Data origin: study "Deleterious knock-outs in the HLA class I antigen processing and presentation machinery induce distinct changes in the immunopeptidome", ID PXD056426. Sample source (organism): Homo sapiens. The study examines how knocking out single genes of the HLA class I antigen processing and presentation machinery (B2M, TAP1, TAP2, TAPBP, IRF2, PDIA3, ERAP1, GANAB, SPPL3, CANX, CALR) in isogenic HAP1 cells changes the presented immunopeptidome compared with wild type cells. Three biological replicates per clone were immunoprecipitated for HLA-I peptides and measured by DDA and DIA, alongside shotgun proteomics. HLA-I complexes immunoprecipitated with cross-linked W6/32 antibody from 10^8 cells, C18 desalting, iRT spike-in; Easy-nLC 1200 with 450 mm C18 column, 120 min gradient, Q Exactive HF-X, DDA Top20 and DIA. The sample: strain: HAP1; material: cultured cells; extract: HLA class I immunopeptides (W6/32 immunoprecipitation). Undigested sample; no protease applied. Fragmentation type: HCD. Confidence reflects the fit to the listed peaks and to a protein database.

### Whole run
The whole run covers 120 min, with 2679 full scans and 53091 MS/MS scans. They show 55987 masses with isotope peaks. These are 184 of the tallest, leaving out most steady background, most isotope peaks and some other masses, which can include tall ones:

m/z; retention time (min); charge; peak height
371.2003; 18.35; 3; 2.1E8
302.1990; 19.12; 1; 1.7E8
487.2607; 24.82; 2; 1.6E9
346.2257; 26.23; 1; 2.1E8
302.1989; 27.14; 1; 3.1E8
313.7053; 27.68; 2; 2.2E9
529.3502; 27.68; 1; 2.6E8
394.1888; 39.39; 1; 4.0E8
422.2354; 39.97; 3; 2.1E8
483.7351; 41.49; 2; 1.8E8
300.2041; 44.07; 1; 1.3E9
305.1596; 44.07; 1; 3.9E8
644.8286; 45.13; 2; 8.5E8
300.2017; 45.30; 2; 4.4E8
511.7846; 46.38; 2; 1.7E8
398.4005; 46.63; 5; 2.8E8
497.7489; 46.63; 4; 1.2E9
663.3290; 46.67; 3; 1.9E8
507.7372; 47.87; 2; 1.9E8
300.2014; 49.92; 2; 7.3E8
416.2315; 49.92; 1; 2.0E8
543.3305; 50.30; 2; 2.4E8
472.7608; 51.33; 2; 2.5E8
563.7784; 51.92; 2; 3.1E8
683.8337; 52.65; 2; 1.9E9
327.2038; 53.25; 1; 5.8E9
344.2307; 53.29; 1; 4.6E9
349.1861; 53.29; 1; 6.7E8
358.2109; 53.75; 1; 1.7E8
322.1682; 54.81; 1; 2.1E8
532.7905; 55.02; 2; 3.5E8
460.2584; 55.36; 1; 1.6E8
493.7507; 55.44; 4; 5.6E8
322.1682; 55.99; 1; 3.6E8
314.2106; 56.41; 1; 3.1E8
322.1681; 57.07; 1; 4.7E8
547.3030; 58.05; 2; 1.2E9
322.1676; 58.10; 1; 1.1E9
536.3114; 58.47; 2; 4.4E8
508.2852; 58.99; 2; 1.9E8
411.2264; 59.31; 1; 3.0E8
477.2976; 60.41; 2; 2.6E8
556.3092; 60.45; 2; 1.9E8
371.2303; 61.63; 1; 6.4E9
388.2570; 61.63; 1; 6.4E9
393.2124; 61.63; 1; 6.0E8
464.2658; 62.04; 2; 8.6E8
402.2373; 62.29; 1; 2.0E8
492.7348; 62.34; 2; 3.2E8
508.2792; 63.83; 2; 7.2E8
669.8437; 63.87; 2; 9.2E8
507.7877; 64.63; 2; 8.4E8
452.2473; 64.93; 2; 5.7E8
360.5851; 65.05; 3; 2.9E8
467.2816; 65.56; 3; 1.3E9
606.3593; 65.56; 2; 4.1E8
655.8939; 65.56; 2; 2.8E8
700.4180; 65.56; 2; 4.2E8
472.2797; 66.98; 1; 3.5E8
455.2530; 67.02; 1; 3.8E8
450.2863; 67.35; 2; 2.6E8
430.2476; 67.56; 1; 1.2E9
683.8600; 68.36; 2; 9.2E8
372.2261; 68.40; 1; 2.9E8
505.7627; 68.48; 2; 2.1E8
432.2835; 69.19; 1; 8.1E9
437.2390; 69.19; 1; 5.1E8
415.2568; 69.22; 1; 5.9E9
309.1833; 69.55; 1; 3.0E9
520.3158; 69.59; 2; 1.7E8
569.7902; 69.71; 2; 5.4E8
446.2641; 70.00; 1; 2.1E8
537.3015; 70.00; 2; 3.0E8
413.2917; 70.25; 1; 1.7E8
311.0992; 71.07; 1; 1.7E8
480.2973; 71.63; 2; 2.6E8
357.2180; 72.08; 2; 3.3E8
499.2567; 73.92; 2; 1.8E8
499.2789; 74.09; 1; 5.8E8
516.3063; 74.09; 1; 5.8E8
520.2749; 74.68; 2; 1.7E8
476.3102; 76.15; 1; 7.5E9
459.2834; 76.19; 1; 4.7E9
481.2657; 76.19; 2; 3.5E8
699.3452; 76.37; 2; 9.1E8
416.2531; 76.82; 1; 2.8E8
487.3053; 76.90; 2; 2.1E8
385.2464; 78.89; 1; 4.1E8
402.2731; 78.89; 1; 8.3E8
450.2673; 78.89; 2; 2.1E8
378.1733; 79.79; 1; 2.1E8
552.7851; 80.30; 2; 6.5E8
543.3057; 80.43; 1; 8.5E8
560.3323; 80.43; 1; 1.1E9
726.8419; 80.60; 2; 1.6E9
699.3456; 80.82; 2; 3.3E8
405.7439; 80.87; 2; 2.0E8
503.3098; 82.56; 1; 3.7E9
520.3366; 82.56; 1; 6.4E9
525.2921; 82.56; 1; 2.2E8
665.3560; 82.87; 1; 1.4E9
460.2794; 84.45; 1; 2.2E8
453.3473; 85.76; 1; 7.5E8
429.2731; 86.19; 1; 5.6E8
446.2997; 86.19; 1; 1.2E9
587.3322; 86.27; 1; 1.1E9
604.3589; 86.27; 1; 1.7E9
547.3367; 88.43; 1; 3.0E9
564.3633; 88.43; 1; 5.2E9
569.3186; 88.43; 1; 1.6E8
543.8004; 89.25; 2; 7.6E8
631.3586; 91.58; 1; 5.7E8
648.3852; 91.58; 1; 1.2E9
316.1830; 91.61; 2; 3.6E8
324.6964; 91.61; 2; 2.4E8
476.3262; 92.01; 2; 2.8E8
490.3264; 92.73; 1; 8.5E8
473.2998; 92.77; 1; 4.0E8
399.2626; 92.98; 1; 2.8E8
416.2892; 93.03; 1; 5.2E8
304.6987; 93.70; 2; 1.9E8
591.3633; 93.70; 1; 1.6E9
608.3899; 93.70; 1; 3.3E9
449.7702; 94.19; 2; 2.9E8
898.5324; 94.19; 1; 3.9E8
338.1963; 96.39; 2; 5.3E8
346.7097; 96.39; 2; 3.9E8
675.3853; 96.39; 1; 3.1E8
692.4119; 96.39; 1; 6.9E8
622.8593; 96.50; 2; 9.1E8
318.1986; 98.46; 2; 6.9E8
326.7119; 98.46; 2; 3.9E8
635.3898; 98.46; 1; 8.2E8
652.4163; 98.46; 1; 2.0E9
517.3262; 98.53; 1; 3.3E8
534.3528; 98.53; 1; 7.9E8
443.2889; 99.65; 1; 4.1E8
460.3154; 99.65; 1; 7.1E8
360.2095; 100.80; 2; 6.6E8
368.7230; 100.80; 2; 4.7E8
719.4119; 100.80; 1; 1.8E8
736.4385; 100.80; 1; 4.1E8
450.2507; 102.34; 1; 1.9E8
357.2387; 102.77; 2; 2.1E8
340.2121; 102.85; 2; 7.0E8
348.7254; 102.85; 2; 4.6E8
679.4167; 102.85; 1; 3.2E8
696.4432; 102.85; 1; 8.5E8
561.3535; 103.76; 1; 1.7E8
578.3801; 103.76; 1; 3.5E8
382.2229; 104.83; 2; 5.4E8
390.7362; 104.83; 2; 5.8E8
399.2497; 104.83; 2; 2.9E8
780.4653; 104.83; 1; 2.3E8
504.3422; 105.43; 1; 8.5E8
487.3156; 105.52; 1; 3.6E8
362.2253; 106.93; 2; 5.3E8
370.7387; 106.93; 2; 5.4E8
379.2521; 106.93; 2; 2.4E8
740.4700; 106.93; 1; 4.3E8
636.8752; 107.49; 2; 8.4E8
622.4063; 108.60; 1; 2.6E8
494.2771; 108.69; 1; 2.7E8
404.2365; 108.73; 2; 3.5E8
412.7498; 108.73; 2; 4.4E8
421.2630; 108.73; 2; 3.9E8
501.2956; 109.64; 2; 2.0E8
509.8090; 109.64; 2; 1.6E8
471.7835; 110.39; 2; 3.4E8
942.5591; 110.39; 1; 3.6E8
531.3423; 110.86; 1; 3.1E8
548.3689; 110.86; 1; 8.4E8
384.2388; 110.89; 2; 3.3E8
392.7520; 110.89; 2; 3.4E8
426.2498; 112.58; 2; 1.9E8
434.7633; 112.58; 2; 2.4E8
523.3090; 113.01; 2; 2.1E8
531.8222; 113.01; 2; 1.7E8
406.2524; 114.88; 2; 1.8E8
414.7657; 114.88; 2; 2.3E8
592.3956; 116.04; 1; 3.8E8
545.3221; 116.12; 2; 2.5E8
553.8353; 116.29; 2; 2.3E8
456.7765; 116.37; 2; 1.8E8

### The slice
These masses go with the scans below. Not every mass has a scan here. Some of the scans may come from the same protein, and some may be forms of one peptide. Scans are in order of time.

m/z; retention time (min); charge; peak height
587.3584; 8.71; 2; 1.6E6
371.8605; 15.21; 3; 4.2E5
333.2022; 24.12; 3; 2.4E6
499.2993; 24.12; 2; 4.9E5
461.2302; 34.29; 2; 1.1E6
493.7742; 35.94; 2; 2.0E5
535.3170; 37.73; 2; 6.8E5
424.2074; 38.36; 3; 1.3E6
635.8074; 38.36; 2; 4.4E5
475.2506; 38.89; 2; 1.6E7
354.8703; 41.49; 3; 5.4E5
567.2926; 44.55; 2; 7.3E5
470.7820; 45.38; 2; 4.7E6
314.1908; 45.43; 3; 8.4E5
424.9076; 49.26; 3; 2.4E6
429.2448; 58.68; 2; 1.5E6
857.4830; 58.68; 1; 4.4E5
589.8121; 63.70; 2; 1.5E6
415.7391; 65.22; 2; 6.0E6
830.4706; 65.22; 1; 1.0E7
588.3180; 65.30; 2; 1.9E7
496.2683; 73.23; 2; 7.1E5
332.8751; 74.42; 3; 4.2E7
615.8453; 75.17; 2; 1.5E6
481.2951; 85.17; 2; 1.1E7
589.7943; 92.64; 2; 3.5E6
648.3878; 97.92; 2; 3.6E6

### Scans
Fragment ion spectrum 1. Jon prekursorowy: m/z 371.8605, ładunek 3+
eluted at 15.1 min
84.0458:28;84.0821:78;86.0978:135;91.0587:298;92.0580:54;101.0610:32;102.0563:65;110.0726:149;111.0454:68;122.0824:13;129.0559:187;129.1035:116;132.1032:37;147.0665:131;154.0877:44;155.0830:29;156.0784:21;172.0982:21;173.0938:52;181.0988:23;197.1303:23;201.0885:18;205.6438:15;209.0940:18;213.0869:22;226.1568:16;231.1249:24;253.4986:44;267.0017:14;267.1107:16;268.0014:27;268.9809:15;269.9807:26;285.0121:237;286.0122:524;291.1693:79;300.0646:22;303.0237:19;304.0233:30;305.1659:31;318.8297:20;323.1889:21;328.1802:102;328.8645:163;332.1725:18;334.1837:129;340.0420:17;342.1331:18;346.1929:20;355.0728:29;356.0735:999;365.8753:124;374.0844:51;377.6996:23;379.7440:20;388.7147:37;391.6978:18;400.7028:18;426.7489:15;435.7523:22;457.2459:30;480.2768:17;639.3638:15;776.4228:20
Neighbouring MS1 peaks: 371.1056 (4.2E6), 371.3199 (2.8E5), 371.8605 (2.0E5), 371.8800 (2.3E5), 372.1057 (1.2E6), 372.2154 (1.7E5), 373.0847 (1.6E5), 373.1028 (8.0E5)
Matched peaks:
  84.05 Imm-E-H2O
  86.10 Imm-L/I
  102.06 Imm-E
  110.07 Imm-H
  132.10 y(1)
  173.09 a(2)
  201.09 b(2)
  305.17 y(7)^3
  388.71 y(6)^2
  457.25 y(7)^2
  639.36 y(5)
  776.42 y(6)
Peptide: AEHHDRVHL (90%)
Protein: Intraflagellar transport protein 140 homolog (IFT140, Q96RY7)

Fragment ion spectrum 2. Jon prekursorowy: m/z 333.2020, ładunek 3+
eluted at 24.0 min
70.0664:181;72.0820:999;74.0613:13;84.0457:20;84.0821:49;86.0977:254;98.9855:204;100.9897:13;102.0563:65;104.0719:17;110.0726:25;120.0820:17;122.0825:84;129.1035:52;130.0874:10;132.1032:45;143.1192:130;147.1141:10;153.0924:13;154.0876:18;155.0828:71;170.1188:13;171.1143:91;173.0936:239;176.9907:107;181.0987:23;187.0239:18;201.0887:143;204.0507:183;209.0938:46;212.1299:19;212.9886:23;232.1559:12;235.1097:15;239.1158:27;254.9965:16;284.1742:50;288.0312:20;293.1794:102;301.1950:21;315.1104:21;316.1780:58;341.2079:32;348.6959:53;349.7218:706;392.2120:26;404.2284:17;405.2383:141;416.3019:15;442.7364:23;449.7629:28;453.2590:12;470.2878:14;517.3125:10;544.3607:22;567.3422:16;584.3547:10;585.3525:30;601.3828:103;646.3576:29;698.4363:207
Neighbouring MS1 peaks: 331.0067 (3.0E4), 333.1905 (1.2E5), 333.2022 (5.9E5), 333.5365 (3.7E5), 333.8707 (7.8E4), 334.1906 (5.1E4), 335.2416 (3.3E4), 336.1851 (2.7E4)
Matched peaks:
  70.07 Imm-P
  72.08 Imm-V
  84.05 Imm-E-H2O
  84.08 Imm-K-NH3
  86.10 Imm-L/I
  102.06 Imm-E
  132.10 y(1)
  143.12 a(2)
  155.08 internal PG
  171.11 b(2)
  173.09 internal AE-CO
  201.09 internal AE
  301.20 y(5)^2
  341.21 y(6)-NH3^2
  349.72 y(6)^2
  405.24 y(7)-H2O^2
  416.30 y(3)
  449.76 y(8)^2
  470.29 internal GQRK
  544.36 y(4)
  567.34 internal PGQRK
  584.35 y(5)-NH3
  601.38 y(5)
  698.44 y(6)
Peptide: VAEPGQRKI (99%)
Protein: Pumilio homolog 1 (PUM1, Q14671)

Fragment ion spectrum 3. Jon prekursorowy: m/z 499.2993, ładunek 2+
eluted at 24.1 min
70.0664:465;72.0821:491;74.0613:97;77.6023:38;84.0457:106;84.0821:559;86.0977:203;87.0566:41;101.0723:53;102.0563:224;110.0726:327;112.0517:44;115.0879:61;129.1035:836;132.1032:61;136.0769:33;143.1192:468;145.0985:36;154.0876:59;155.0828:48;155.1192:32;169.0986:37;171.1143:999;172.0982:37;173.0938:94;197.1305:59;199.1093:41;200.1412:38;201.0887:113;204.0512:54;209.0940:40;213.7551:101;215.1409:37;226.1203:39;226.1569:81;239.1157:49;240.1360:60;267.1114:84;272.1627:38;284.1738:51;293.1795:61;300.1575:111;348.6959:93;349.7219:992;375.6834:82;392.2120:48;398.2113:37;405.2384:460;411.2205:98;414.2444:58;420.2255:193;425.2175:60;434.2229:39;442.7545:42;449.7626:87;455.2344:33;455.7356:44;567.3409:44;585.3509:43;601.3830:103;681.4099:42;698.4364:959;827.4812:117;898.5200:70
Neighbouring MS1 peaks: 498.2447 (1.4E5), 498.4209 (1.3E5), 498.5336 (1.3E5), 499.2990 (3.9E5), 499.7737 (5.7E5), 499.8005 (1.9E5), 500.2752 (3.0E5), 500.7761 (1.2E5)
Same neutral mass as scan 2, in a different charge state and at about the same time. Shared peaks include scan 2's b(2), y(1), y(5), y(6), y(6)^2 and y(8)^2.
Matched peaks:
  70.07 Imm-P
  72.08 Imm-V
  84.05 Imm-E-H2O
  84.08 Imm-K-NH3
  86.10 Imm-L/I
  101.07 Imm-Q
  102.06 Imm-E
  132.10 y(1)
  143.12 a(2)
  155.08 internal PG
  171.11 b(2)
  173.09 internal AE-CO
  201.09 internal AE
  272.16 a(3)
  300.16 b(3)
  349.72 y(6)^2
  405.24 y(7)-H2O^2
  414.24 y(7)^2
  449.76 y(8)^2
  567.34 internal PGQRK
  601.38 y(5)
  681.41 y(6)-NH3
  698.44 y(6)
  827.48 y(7)
  898.52 y(8)
Peptide: VAEPGQRKI (99%)
Protein: Pumilio homolog 1 (PUM1, Q14671)

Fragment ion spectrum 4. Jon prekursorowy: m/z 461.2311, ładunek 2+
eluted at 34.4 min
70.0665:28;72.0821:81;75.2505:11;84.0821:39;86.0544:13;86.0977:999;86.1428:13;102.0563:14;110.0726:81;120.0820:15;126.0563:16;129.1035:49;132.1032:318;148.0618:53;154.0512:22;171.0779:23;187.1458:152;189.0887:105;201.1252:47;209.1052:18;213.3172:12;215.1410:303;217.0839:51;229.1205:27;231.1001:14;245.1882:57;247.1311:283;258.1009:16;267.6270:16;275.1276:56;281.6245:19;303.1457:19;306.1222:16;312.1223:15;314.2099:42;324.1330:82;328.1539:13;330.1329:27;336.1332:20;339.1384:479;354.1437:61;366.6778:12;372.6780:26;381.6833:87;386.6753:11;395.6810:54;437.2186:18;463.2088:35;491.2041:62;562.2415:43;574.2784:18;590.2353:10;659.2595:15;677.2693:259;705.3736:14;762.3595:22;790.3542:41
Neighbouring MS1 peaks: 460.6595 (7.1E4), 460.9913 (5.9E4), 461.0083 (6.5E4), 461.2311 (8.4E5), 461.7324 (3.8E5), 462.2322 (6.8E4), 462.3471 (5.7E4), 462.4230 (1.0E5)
Matched peaks:
  86.10 Imm-L/I
  102.06 Imm-E
  110.07 Imm-H
  132.10 y(1)
  189.09 a(2)
  201.13 internal DL-CO
  209.11 internal HA
  217.08 b(2)
  229.12 internal DL
  245.19 y(2)
  247.13 internal HH-CO
  275.13 internal HH
  281.62 b(5)^2
  324.13 internal HAD
  330.13 b(6)-H2O^2
  336.13 b(3)-H2O
  339.14 b(6)^2
  354.14 b(3)
  386.68 b(7)-H2O^2
  395.68 b(7)^2
  437.22 internal HADL
  463.21 a(4)
  491.20 b(4)
  562.24 b(5)
  659.26 b(6)-H2O
  677.27 b(6)
  705.37 y(6)
  762.36 a(7)
  790.35 b(7)
Peptide: SEHHADLL (99%)
Protein: Centromere protein F (CENPF, P49454)

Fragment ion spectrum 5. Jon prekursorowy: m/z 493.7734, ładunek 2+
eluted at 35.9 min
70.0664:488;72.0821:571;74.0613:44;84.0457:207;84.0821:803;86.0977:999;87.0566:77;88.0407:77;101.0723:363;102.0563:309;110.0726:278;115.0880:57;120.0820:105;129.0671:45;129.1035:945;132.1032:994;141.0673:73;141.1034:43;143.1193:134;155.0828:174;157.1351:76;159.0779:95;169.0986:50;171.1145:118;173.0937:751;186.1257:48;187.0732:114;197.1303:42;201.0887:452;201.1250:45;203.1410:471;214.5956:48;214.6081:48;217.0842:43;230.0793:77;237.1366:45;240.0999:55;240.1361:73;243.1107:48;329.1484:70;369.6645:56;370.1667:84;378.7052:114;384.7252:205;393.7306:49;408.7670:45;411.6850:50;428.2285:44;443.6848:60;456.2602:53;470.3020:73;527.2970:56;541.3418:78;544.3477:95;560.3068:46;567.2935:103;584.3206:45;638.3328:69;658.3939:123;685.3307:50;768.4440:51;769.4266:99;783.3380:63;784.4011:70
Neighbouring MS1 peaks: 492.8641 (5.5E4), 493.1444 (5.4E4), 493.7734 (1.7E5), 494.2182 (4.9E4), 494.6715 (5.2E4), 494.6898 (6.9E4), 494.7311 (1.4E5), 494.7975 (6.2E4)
Matched peaks:
  72.08 Imm-V
  84.05 Imm-E-H2O
  84.08 Imm-K-NH3
  86.10 Imm-L/I
  87.06 Imm-N
  101.07 Imm-Q
  102.06 Imm-E
  132.10 y(1)
  143.12 internal VA-CO
  171.11 internal VA
  173.09 a(2)
  186.13 internal GK
  201.09 b(2)
  203.14 y(2)
  243.11 internal QN
  329.15 b(3)
  393.73 y(8)^2
  428.23 internal QNGK
  470.30 y(5)-NH3
  544.35 y(6)
  658.39 y(7)
  685.33 b(7)
  769.43 y(8)-NH3
  784.40 b(8)
Peptide: AEQNGKGVAL (99%)
Protein: Eukaryotic translation initiation factor 4 gamma 3 (EIF4G3, O43432)

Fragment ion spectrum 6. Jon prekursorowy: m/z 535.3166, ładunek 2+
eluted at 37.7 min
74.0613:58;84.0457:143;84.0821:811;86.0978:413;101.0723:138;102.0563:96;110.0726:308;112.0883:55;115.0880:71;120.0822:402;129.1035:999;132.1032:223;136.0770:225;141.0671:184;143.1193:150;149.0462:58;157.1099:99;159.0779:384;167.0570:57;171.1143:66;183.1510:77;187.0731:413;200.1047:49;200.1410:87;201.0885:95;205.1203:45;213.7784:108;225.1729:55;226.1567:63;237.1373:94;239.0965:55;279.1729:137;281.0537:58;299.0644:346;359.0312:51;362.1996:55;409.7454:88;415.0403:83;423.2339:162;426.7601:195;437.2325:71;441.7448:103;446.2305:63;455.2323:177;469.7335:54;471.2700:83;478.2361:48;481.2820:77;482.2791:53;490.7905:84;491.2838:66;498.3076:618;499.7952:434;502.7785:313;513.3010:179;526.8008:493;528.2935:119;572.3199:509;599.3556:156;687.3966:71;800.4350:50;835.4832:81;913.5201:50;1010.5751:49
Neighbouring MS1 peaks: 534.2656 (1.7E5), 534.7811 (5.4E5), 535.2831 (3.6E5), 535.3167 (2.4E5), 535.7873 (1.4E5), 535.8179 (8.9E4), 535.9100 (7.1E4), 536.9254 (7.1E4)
Matched peaks:
  74.06 Imm-T
  84.05 Imm-Q-NH3
  86.10 Imm-L/I
  101.07 Imm-Q
  112.09 Imm-R-NH3
  200.10 y(2)-H2O
  201.09 y(2)-NH3
  426.76 b(7)^2
  471.27 y(4)
  481.28 b(4)-NH3
  482.28 b(8)-NH3^2
  490.79 b(8)^2
  491.28 b(8)^2+i
  498.31 b(4)
  526.80 parent-NH3^2
  572.32 y(5)
  599.36 b(5)
  800.44 y(7)
  835.48 b(7)-NH3
  913.52 y(8)
Peptide: RLLDTPRQA (99%)
Protein: Centrosomal protein of 76 kDa (CEP76, Q8TAP6)

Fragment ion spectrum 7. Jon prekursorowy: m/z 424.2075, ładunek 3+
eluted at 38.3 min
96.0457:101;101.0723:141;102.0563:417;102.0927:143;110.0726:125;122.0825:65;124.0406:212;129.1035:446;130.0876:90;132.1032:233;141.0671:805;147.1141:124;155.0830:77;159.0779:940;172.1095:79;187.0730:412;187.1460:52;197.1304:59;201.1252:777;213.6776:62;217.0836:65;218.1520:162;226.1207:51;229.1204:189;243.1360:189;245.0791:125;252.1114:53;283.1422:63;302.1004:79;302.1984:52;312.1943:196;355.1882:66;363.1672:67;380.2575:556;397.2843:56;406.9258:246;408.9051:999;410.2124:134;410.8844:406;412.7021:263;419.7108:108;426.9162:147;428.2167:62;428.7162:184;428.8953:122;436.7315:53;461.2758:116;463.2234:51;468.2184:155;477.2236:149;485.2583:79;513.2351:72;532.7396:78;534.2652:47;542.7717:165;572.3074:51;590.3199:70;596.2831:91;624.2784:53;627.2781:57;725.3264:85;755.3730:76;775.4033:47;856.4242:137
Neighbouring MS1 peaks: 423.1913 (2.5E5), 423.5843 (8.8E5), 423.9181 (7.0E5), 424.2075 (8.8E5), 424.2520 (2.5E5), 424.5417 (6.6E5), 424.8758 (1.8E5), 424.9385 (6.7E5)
Matched peaks:
  102.06 Imm-E
  110.07 Imm-H
  132.10 y(1)
  159.08 a(2)
  187.07 b(2)
  243.14 y(2)-H2O
  302.10 b(3)
  419.71 y(7)-H2O^2
  428.72 y(7)^2
  485.26 y(8)^2
  513.24 y(4)
  542.77 y(9)^2
  627.28 y(5)
  755.37 y(6)
  856.42 y(7)
Peptide: GEDLTKNHDEL (99%)
Protein: Reticulocalbin-1 (RCN1, Q15293)

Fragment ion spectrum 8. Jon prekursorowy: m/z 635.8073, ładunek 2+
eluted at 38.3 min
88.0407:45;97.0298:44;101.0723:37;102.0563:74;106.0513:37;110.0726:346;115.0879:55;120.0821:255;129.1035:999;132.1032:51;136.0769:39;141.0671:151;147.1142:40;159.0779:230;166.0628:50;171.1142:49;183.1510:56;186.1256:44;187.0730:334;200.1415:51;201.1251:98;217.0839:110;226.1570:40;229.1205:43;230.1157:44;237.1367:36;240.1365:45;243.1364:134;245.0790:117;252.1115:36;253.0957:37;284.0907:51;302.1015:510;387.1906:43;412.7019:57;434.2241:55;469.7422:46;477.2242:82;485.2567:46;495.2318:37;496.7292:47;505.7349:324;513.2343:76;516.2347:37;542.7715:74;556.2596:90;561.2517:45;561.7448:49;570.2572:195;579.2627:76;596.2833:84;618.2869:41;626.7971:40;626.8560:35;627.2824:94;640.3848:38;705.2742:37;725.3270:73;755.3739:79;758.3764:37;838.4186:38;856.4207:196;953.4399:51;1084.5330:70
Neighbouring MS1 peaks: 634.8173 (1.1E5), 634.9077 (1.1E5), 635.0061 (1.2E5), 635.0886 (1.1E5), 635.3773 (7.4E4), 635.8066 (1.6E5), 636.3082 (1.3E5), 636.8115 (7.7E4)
Same neutral mass as scan 7, in a different charge state and at about the same time. Recurring here: that scan's b(3), y(1), y(4), y(5), y(6), y(7), y(8)^2 and y(9)^2.
Matched peaks:
  88.04 Imm-D
  102.06 Imm-E
  110.07 Imm-H
  132.10 y(1)
  159.08 a(2)
  187.07 b(2)
  201.13 internal DL-CO
  217.08 internal ED-CO
  229.12 internal DL
  243.14 y(2)-H2O
  245.08 internal ED
  252.11 internal NH
  253.10 internal HD
  284.09 b(3)-H2O
  302.10 b(3)
  485.26 y(8)^2
  495.23 y(4)-H2O
  496.73 b(9)-H2O^2
  505.73 b(9)^2
  513.23 y(4)
  516.23 b(5)
  542.77 y(9)^2
  561.25 b(10)-H2O^2
  561.74 b(10)-NH3^2
  570.26 b(10)^2
  626.80 parent-H2O^2
  627.28 y(5)
  755.37 y(6)
  758.38 b(7)
  838.42 y(7)-H2O
  856.42 y(7)
  1084.53 y(9)
Peptide: GEDLTKNHDEL (99%)
Protein: Reticulocalbin-1 (RCN1, Q15293)

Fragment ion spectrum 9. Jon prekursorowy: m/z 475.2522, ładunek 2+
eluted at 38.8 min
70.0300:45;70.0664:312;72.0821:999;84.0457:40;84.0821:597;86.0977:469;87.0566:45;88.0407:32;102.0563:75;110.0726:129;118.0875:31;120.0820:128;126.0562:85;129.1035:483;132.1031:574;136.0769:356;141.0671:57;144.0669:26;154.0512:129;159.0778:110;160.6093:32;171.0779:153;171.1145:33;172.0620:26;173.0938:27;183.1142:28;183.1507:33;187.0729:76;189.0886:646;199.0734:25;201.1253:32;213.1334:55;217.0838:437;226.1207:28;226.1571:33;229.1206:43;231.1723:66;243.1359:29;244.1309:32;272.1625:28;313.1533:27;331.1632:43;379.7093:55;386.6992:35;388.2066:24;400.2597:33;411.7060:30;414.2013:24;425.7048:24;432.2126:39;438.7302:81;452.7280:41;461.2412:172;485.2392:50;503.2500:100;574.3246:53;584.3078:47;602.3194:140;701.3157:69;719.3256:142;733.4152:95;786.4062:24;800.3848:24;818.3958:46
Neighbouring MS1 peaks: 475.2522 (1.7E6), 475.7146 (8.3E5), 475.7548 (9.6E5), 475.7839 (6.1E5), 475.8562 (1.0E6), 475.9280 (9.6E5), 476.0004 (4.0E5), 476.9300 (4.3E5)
Matched peaks:
  70.07 Imm-P
  72.08 Imm-V
  84.05 Imm-E-H2O
  86.10 Imm-L/I
  102.06 Imm-E
  132.10 y(1)
  136.08 Imm-Y
  189.09 a(2)
  199.07 b(2)-H2O
  217.08 b(2)
  231.17 y(2)
  243.14 internal EL
  503.25 internal YPEL
  701.32 b(6)-H2O
  719.33 b(6)
  733.42 y(6)
  800.38 b(7)-H2O
  818.40 b(7)
Peptide: SEYPELVL (35%); else SESDKTAVL (20%)
The evidence is split between these peptides.

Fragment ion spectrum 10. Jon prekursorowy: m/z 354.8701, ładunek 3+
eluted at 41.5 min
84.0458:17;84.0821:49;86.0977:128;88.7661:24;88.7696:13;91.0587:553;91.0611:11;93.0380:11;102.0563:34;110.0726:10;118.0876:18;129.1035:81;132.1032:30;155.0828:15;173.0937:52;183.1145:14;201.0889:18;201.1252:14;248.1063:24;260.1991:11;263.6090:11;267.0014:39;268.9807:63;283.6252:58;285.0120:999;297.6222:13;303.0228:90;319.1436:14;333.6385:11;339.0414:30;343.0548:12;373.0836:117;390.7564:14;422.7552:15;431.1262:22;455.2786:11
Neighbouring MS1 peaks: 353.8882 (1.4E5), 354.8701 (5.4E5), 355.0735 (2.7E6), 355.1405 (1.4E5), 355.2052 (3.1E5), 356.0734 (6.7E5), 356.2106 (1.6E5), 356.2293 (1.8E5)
Matched peaks:
  84.05 Imm-E-H2O
  84.08 Imm-K-NH3
  86.10 Imm-L/I
  102.06 Imm-E
  132.10 y(1)
  173.09 a(2)
  201.09 b(2)
  260.20 y(2)
  422.76 y(7)-H2O^2
Peptide: AEEVM(+15.99)KVKL (90%)
Protein: Intraflagellar transport protein 140 homolog (IFT140, Q96RY7)

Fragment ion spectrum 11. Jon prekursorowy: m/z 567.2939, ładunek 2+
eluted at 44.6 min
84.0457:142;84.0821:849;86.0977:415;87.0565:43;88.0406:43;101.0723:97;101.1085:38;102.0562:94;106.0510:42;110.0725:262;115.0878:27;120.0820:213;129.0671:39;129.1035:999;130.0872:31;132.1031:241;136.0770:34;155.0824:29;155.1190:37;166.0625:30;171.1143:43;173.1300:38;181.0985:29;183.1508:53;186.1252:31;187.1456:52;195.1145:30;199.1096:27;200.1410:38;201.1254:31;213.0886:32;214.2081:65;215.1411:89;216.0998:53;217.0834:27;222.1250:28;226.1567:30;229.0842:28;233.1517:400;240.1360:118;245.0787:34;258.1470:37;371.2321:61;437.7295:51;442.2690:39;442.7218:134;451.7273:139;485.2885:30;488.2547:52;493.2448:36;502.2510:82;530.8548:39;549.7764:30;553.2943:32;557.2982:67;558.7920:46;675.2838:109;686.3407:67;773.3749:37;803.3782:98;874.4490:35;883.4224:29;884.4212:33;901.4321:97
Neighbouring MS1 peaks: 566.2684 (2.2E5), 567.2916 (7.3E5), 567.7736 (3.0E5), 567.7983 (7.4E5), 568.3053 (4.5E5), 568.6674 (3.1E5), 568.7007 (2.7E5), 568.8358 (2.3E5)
Matched peaks:
  84.05 Imm-E-H2O
  84.08 Imm-K-NH3
  86.10 Imm-L/I
  88.04 Imm-D
  101.07 Imm-Q
  101.11 a(1)
  102.06 Imm-E
  132.10 y(1)
  215.14 y(2)-H2O
  233.15 y(2)
  240.14 b(2)-H2O
  258.15 b(2)
  371.23 b(3)
  442.27 b(4)
  557.30 b(5)
  675.28 y(6)-NH3
  686.34 b(6)
  773.37 b(7)
  883.42 b(8)-H2O
  901.43 b(8)
Peptide: KELADESQTL (99%)
Protein: NSFL1 cofactor p47 (NSFL1C, Q9UNZ2)

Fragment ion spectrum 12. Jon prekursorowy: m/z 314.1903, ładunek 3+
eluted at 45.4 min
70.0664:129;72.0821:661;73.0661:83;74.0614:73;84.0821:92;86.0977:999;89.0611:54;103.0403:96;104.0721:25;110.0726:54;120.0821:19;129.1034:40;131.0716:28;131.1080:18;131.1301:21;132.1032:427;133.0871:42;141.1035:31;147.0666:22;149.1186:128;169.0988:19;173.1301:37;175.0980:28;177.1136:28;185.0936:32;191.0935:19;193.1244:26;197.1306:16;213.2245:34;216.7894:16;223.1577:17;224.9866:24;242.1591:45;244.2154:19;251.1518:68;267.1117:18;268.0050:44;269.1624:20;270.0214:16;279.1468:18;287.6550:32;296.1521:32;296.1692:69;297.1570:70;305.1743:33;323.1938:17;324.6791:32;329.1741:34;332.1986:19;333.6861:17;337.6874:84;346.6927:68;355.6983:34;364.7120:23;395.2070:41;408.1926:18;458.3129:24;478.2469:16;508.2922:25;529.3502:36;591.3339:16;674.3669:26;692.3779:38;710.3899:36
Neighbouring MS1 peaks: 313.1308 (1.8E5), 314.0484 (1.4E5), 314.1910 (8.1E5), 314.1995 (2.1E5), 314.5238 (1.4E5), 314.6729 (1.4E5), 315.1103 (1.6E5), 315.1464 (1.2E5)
Matched peaks:
  72.08 Imm-V
  74.06 Imm-T
  84.08 Imm-K-NH3
  86.10 Imm-L/I
  110.07 Imm-H
  132.10 y(1)
  223.16 internal HL-CO
  251.15 internal HL
  267.11 internal EH
  296.17 b(5)-H2O^2
  305.17 b(5)^2
  346.69 b(6)-H2O^2
  355.70 b(6)^2
  395.21 b(3)
  508.29 b(4)
  591.33 b(5)-H2O
  692.38 b(6)-H2O
  710.39 b(6)
Peptide: KEHLTTVL (99%)
Protein: Origin recognition complex subunit 3 (ORC3, Q9UBD5)

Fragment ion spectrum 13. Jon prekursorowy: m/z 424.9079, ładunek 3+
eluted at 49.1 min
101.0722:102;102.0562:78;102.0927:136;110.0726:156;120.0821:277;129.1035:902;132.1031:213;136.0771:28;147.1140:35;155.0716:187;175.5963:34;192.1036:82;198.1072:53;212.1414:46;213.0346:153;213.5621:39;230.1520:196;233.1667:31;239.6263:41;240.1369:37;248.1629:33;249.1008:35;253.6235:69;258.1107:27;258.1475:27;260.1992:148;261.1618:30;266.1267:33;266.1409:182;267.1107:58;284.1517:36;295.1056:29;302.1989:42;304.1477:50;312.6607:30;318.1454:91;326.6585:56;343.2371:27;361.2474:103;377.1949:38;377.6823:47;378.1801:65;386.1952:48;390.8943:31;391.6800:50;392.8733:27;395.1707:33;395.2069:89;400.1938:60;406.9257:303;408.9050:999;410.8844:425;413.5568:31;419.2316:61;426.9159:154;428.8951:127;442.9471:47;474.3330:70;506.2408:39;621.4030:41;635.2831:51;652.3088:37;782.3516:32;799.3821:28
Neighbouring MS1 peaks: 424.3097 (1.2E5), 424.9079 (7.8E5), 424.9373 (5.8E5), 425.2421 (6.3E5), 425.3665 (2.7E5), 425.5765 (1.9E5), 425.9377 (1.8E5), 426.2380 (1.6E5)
Matched peaks:
  101.07 Imm-Q
  102.06 Imm-E
  110.07 Imm-H
  120.08 Imm-F
  132.10 y(1)
  198.11 b(3)^2
  230.15 a(2)
  240.14 b(2)-H2O
  253.62 b(4)-NH3^2
  258.15 b(2)
  260.20 y(2)
  302.20 y(5)-H2O^2
  318.15 b(5)-NH3^2
  326.66 b(5)^2
  343.24 y(3)-H2O
  361.25 y(3)
  377.19 b(3)-H2O
  378.18 b(3)-NH3
  391.68 b(6)-NH3^2
  395.17 internal EHQ
  395.21 b(3)
  400.19 b(6)^2
  419.23 parent-NH3^3
  474.33 y(4)
  506.24 b(4)-NH3
  621.40 y(5)
  635.28 b(5)-NH3
  652.31 b(5)
  782.35 b(6)-NH3
  799.38 b(6)
Peptide: KEHQEFLTKL (99%)
Protein: Centromere protein F (CENPF, P49454)

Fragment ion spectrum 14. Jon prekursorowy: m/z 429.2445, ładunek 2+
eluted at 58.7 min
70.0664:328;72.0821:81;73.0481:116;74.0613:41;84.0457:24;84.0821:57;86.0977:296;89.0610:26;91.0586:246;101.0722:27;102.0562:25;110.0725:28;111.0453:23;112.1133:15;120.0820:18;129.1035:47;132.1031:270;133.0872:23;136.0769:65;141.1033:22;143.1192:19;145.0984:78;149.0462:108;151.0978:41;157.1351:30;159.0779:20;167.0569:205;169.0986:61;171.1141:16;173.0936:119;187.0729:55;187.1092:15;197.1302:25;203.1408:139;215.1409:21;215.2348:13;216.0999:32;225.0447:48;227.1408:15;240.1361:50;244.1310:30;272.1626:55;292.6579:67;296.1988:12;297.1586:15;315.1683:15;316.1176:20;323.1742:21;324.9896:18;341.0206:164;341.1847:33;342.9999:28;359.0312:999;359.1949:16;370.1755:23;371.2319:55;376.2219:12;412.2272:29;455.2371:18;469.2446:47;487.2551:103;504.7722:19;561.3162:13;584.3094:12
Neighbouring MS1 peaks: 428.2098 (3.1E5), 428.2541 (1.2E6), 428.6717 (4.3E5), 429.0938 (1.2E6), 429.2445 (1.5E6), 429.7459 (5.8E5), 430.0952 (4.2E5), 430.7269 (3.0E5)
Matched peaks:
  70.07 Imm-P
  72.08 Imm-V
  74.06 a(1)
  84.05 Imm-Q-NH3
  86.10 Imm-L/I
  101.07 Imm-Q
  132.10 y(1)
  145.10 a(2)
  173.09 b(2)
  203.14 y(2)
  240.14 internal PAA
  272.16 b(3)
  297.16 internal QPA
  315.17 internal VSQ
  341.18 b(4)-H2O
  359.19 b(4)
  371.23 y(4)
  412.23 internal VSQP
  469.24 b(5)-H2O
  487.26 b(5)
  584.31 b(6)
Peptide: TAVSQPAAL (98%)
Protein: Cell division cycle and apoptosis regulator protein 1 (CCAR1, Q8IX12)

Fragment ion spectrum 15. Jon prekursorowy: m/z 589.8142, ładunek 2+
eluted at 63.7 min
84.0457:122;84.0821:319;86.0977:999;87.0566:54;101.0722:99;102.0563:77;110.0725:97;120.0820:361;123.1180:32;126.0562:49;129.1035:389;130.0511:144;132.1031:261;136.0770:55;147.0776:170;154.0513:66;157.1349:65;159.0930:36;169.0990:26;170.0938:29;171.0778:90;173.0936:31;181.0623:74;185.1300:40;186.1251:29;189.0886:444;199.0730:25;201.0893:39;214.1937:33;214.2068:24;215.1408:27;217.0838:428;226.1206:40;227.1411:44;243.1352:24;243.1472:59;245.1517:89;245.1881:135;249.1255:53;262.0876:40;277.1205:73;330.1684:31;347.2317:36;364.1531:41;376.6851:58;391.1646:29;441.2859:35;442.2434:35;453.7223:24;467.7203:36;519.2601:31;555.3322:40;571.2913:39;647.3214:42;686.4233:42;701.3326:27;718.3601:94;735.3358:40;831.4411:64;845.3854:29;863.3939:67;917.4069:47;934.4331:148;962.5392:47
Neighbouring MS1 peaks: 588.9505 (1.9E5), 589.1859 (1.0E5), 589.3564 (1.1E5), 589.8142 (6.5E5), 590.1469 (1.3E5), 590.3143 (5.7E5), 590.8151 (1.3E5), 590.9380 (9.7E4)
Matched peaks:
  84.05 Imm-E-H2O
  84.08 Imm-K-NH3
  86.10 Imm-L/I
  87.06 Imm-N
  101.07 Imm-Q
  102.06 Imm-E
  120.08 Imm-F
  132.10 y(1)
  157.13 internal AL-CO
  185.13 internal AL
  189.09 a(2)
  199.07 b(2)-H2O
  217.08 b(2)
  243.15 internal NK
  245.19 y(2)
  249.13 internal EF-CO
  277.12 internal EF
  364.15 b(3)
  391.16 internal FEN
  441.29 internal KQAL
  442.24 internal NKQA
  467.72 b(8)^2
  519.26 internal FENK
  686.42 y(6)
  735.34 b(6)
  845.39 b(7)-H2O
  863.39 b(7)
  917.41 b(8)-NH3
  934.43 b(8)
  962.54 y(8)
Peptide: SEFENKQALL (98%)
Protein: Serine-protein kinase ATM (ATM, Q13315)

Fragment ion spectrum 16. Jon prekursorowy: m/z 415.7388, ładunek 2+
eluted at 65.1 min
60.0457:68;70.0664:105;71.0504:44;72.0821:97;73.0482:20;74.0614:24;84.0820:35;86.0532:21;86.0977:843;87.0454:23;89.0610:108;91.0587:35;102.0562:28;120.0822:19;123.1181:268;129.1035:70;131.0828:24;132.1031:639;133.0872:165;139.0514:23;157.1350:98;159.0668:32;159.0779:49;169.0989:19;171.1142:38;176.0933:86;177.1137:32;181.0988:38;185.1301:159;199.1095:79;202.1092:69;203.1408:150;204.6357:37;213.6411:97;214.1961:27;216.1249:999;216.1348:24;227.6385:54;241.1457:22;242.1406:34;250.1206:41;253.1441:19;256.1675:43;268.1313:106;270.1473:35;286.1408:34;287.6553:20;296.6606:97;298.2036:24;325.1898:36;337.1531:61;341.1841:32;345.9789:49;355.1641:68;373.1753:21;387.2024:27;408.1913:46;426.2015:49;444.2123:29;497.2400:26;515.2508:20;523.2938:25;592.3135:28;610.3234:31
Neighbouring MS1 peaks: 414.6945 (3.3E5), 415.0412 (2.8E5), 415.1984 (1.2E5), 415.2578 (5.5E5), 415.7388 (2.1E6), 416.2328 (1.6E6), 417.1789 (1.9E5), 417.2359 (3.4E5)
Matched peaks:
  60.05 Imm-S
  70.07 Imm-P
  74.06 Imm-T
  86.10 Imm-L/I
  132.10 y(1)
  157.14 a(2)
  185.13 b(2)
  203.14 y(2)
  256.17 b(3)
  268.13 internal PTS-H2O
  270.15 internal APT
  286.14 internal PTS
  341.18 internal AAPT
  373.18 internal PTSS
  444.21 internal PTSSA
  523.29 b(6)-H2O
  610.32 b(7)-H2O
Peptide: IAAPTSSAL (98%)
Protein: Eukaryotic translation initiation factor 4 gamma 3 (EIF4G3, O43432)

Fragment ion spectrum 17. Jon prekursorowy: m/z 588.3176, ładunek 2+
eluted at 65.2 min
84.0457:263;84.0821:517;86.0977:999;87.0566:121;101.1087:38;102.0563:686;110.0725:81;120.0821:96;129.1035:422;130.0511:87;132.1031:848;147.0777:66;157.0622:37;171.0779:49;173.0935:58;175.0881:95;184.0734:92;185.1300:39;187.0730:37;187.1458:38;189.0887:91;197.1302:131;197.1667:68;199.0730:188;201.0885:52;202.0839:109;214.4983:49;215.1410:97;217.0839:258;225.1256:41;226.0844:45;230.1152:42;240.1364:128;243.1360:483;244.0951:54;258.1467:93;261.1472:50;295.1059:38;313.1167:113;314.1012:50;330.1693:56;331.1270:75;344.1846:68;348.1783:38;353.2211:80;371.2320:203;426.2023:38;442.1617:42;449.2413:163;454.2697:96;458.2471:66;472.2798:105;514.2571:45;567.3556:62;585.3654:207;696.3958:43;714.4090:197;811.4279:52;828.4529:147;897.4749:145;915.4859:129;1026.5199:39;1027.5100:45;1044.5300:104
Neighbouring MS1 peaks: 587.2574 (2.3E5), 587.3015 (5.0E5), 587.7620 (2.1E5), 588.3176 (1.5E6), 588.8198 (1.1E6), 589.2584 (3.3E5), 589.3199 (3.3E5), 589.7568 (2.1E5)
Matched peaks:
  84.05 Imm-E-H2O
  84.08 Imm-K-NH3
  86.10 Imm-L/I
  87.06 Imm-N
  101.11 a(1)
  102.06 Imm-E
  132.10 y(1)
  184.07 internal NS-H2O
  187.15 internal LT-CO
  189.09 internal SE-CO
  197.13 internal LT-H2O
  199.07 internal SE-H2O
  202.08 internal NS
  215.14 internal LT
  217.08 internal SE
  226.08 internal EN-H2O
  240.14 b(2)-H2O
  243.14 y(2)-H2O
  244.10 internal EN
  258.15 b(2)
  261.15 y(2)
  313.12 internal ENS-H2O
  330.17 y(3)-H2O
  331.13 internal ENS
  344.18 internal ELT
  348.18 y(3)
  353.22 b(3)-H2O
  371.23 b(3)
  449.24 b(8)-H2O^2
  454.27 b(4)-H2O
  458.25 b(8)^2
  472.28 b(4)
  514.26 b(9)-NH3^2
  567.36 b(5)-H2O
  585.37 b(5)
  696.40 b(6)-H2O
  714.41 b(6)
  811.43 b(7)-NH3
  828.45 b(7)
  897.47 b(8)-H2O
  915.49 b(8)
  1026.52 b(9)-H2O
  1027.51 b(9)-NH3
  1044.53 b(9)
Peptide: KELTLENSEL (99%)
Protein: Centromere protein F (CENPF, P49454)

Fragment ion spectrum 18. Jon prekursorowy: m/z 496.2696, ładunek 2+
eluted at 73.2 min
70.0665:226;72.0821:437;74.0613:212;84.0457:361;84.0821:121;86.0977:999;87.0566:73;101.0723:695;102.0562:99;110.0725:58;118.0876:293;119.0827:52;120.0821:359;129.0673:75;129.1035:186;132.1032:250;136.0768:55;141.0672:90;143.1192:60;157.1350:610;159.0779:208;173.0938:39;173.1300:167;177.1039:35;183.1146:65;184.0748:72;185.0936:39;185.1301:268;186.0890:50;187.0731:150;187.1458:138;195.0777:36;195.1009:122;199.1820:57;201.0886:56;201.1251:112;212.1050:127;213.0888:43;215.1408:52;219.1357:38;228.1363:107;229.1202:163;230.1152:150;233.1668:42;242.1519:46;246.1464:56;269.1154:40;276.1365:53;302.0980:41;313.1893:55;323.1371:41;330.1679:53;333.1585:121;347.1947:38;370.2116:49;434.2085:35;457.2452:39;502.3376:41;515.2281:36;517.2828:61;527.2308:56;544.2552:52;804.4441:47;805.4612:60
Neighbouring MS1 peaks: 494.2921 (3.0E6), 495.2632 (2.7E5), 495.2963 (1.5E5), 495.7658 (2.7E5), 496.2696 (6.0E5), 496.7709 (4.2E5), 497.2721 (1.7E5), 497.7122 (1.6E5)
Matched peaks:
  72.08 Imm-V
  74.06 Imm-T
  84.05 Imm-Q-NH3
  86.10 Imm-L/I
  101.07 Imm-Q
  118.09 y(1)
  120.08 Imm-F
  157.14 a(2)
  185.13 b(2)
  186.09 internal QG
  212.11 internal QT-H2O
  228.14 y(2)-H2O
  229.12 y(2)-NH3
  230.12 internal QT
  242.15 internal LQ
  246.15 y(2)
  276.14 internal FQ
  313.19 b(3)
  330.17 y(3)-NH3
  333.16 internal QGF
  347.19 y(3)
  370.21 b(4)
  434.21 internal GFQT
  457.25 y(4)-H2O
  517.28 b(5)
Peptide: ALQGFQTQV (99%)
Protein: E3 ubiquitin-protein ligase TRIM47 (TRIM47, Q96LD4)

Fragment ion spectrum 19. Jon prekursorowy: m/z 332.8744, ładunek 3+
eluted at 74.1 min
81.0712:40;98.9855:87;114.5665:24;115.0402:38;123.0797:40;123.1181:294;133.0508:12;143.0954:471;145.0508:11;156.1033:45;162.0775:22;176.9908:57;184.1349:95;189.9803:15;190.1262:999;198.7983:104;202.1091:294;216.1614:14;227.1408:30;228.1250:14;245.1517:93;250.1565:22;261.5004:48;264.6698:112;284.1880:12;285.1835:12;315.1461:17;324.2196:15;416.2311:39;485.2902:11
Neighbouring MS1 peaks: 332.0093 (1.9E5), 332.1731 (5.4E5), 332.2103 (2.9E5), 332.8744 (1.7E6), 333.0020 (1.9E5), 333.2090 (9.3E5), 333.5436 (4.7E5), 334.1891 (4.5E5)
Matched peaks: none
Peptide: no confident match

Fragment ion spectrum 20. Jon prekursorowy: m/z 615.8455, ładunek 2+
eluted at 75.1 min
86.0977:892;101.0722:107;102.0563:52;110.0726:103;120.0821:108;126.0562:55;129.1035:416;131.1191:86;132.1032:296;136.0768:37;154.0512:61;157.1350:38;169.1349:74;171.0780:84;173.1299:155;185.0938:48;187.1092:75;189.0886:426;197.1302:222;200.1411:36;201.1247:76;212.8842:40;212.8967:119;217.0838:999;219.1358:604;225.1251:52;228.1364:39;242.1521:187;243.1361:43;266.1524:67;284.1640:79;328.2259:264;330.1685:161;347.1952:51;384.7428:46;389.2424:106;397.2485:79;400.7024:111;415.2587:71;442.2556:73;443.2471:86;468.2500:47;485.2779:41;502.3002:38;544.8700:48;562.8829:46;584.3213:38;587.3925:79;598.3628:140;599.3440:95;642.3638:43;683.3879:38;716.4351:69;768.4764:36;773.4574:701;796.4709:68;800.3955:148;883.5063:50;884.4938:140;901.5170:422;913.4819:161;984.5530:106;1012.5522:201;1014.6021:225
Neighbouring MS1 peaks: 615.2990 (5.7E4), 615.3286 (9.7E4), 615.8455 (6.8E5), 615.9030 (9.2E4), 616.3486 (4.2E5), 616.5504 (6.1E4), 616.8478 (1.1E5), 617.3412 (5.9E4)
Matched peaks:
  86.10 Imm-L/I
  101.07 Imm-Q
  102.06 Imm-E
  132.10 y(1)
  187.11 internal VS
  189.09 a(2)
  201.12 y(2)-H2O
  217.08 b(2)
  219.14 y(2)
  225.13 internal EL-H2O
  242.15 internal LQ
  243.14 internal EL
  330.17 b(3)
  400.70 b(7)^2
  442.26 y(8)-H2O^2
  587.39 y(5)
  716.44 y(6)
  773.46 y(7)
  800.40 b(7)
  883.51 y(8)-H2O
  884.49 y(8)-NH3
  901.52 y(8)
  913.48 b(8)
  984.55 a(9)
  1012.55 b(9)
  1014.60 y(9)
Peptide: SELQGERIVSL (99%)
Protein: E3 ubiquitin-protein ligase UBR5 (UBR5, O95071)

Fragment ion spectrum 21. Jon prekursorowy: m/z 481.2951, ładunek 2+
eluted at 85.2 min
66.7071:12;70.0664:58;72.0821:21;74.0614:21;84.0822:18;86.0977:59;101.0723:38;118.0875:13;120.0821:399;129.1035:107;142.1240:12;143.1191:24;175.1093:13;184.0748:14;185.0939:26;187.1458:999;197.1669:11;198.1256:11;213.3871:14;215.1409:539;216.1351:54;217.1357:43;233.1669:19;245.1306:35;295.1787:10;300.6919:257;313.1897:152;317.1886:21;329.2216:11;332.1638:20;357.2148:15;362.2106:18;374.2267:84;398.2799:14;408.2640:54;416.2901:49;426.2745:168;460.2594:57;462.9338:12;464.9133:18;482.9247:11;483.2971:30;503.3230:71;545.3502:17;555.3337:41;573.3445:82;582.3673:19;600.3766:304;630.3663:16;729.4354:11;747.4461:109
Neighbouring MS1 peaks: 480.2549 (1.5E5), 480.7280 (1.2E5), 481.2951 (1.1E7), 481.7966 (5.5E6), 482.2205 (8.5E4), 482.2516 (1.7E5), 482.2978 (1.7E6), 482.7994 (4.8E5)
Matched peaks:
  70.07 Imm-P
  72.08 Imm-V
  74.06 a(1)
  84.08 Imm-K-NH3
  86.10 Imm-L/I
  118.09 y(1)
  120.08 Imm-F
  175.11 y(2)
  185.09 internal PS
  187.15 a(2)
  198.13 internal SK-H2O
  215.14 b(2)
  216.14 internal SK
  217.14 internal FP-CO
  245.13 internal FP
  295.18 internal PSK-H2O
  300.69 y(6)^2
  313.19 internal PSK
  329.22 internal SKI
  332.16 internal FPS
  362.21 b(3)
  374.23 y(7)^2
  398.28 y(4)-H2O
  416.29 y(4)
  426.27 internal PSKI
  460.26 internal FPSK
  483.30 internal PSKIG
  503.32 y(5)
  582.37 y(6)-H2O
  600.38 y(6)
  729.44 y(7)-H2O
  747.45 y(7)
Peptide: TLFPSKIGV (99%)
Protein: MOB kinase activator 1A (MOB1A, Q9H8S9) (or a close relative)

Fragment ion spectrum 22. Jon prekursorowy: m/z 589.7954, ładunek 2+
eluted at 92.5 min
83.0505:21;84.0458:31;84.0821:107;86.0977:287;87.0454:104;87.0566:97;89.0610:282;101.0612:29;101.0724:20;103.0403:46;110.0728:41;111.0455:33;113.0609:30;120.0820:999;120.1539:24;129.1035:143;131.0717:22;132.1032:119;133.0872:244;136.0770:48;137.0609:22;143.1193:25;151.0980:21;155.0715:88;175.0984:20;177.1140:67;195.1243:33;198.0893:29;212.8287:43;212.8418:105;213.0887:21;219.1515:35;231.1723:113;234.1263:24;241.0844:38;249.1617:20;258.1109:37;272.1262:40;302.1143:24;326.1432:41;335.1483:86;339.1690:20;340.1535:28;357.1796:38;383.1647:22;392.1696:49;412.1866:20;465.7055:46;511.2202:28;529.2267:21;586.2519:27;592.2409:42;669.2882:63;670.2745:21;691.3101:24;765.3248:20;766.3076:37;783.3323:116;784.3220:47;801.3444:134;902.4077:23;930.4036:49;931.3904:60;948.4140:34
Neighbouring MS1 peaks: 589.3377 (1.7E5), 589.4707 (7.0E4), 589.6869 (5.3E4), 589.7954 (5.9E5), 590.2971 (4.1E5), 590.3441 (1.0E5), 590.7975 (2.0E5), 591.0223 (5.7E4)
Matched peaks:
  84.05 Imm-E-H2O
  86.10 Imm-L/I
  87.06 Imm-N
  101.07 a(1)
  120.08 Imm-F
  132.10 y(1)
  231.17 y(2)
  241.08 b(2)-NH3
  258.11 b(2)
  272.13 internal VGD
  339.17 b(3)-H2O
  340.15 b(3)-NH3
  357.18 b(3)
  511.22 b(5)-H2O
  529.23 b(5)
  586.25 b(6)
  669.29 b(7)-H2O
  670.27 b(7)-NH3
  783.33 b(8)-H2O
  784.32 b(8)-NH3
  801.34 b(8)
  930.40 b(9)-H2O
  931.39 b(9)-NH3
  948.41 b(9)
Peptide: QEVGDGTNFVL (99%)
Protein: T-complex protein 1 subunit theta (CCT8, P50990)

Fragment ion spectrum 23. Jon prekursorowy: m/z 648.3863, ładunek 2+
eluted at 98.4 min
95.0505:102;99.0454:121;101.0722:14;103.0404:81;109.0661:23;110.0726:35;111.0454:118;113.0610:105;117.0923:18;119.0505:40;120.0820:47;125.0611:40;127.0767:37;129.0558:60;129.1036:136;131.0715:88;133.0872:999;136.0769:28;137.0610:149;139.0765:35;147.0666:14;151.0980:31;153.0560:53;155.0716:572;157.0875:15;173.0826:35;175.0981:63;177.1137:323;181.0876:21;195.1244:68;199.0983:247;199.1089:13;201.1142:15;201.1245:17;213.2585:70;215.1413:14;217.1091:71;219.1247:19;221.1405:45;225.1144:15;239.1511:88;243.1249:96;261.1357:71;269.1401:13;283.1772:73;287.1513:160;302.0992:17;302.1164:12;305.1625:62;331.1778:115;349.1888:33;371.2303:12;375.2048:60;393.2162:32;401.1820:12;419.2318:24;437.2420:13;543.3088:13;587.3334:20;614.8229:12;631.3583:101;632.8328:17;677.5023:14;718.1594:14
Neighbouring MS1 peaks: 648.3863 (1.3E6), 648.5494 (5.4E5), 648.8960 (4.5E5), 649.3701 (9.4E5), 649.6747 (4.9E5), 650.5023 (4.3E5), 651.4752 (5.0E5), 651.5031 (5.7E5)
Matched peaks: none
Peptide: none found

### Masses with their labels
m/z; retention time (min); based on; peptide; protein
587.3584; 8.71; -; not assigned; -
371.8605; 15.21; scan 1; AEHHDRVHL; IFT140
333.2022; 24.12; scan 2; VAEPGQRKI; PUM1
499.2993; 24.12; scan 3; VAEPGQRKI; PUM1
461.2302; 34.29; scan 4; SEHHADLL; CENPF
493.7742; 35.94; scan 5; AEQNGKGVAL; EIF4G3
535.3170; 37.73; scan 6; RLLDTPRQA; CEP76
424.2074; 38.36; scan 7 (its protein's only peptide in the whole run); GEDLTKNHDEL; RCN1 (rests on one peptide)
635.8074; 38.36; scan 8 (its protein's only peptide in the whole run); GEDLTKNHDEL; RCN1 (rests on one peptide)
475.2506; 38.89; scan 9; SEYPELVL (only a guess); -
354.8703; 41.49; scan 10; AEEVM(+15.99)KVKL; IFT140
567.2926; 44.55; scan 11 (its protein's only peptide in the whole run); KELADESQTL; NSFL1C (rests on one peptide)
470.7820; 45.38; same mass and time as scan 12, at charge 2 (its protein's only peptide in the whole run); KEHLTTVL; ORC3 (rests on one peptide)
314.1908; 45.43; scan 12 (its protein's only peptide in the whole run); KEHLTTVL; ORC3 (rests on one peptide)
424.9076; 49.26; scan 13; KEHQEFLTKL; CENPF
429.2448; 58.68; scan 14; TAVSQPAAL; CCAR1
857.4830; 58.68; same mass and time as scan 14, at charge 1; TAVSQPAAL; CCAR1
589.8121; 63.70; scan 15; SEFENKQALL; ATM
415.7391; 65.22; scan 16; IAAPTSSAL; EIF4G3
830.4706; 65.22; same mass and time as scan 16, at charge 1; IAAPTSSAL; EIF4G3
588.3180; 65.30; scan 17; KELTLENSEL; CENPF
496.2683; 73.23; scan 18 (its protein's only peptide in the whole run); ALQGFQTQV; TRIM47 (rests on one peptide)
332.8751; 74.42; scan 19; not assigned; -
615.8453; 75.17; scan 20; SELQGERIVSL; UBR5
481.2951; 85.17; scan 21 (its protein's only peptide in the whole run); TLFPSKIGV; MOB1A (or a close relative) (rests on one peptide)
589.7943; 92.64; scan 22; QEVGDGTNFVL; CCT8
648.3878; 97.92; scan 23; not assigned; -

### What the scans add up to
- Scans 1 and 10: 2 peptides of Intraflagellar transport protein 140 homolog (IFT140, Q96RY7). These scans cover residues 265-273 and 892-900 of its 1462 residues.
- Scans 4, 13 and 17: 3 peptides of Centromere protein F (CENPF, P49454). These scans cover residues 1080-1089, 2327-2334 and 2665-2674 of its 3114 residues.
- Scans 5 and 16: 2 peptides of Eukaryotic translation initiation factor 4 gamma 3 (EIF4G3, O43432). These scans cover residues 279-287 and 1556-1565 of its 1585 residues.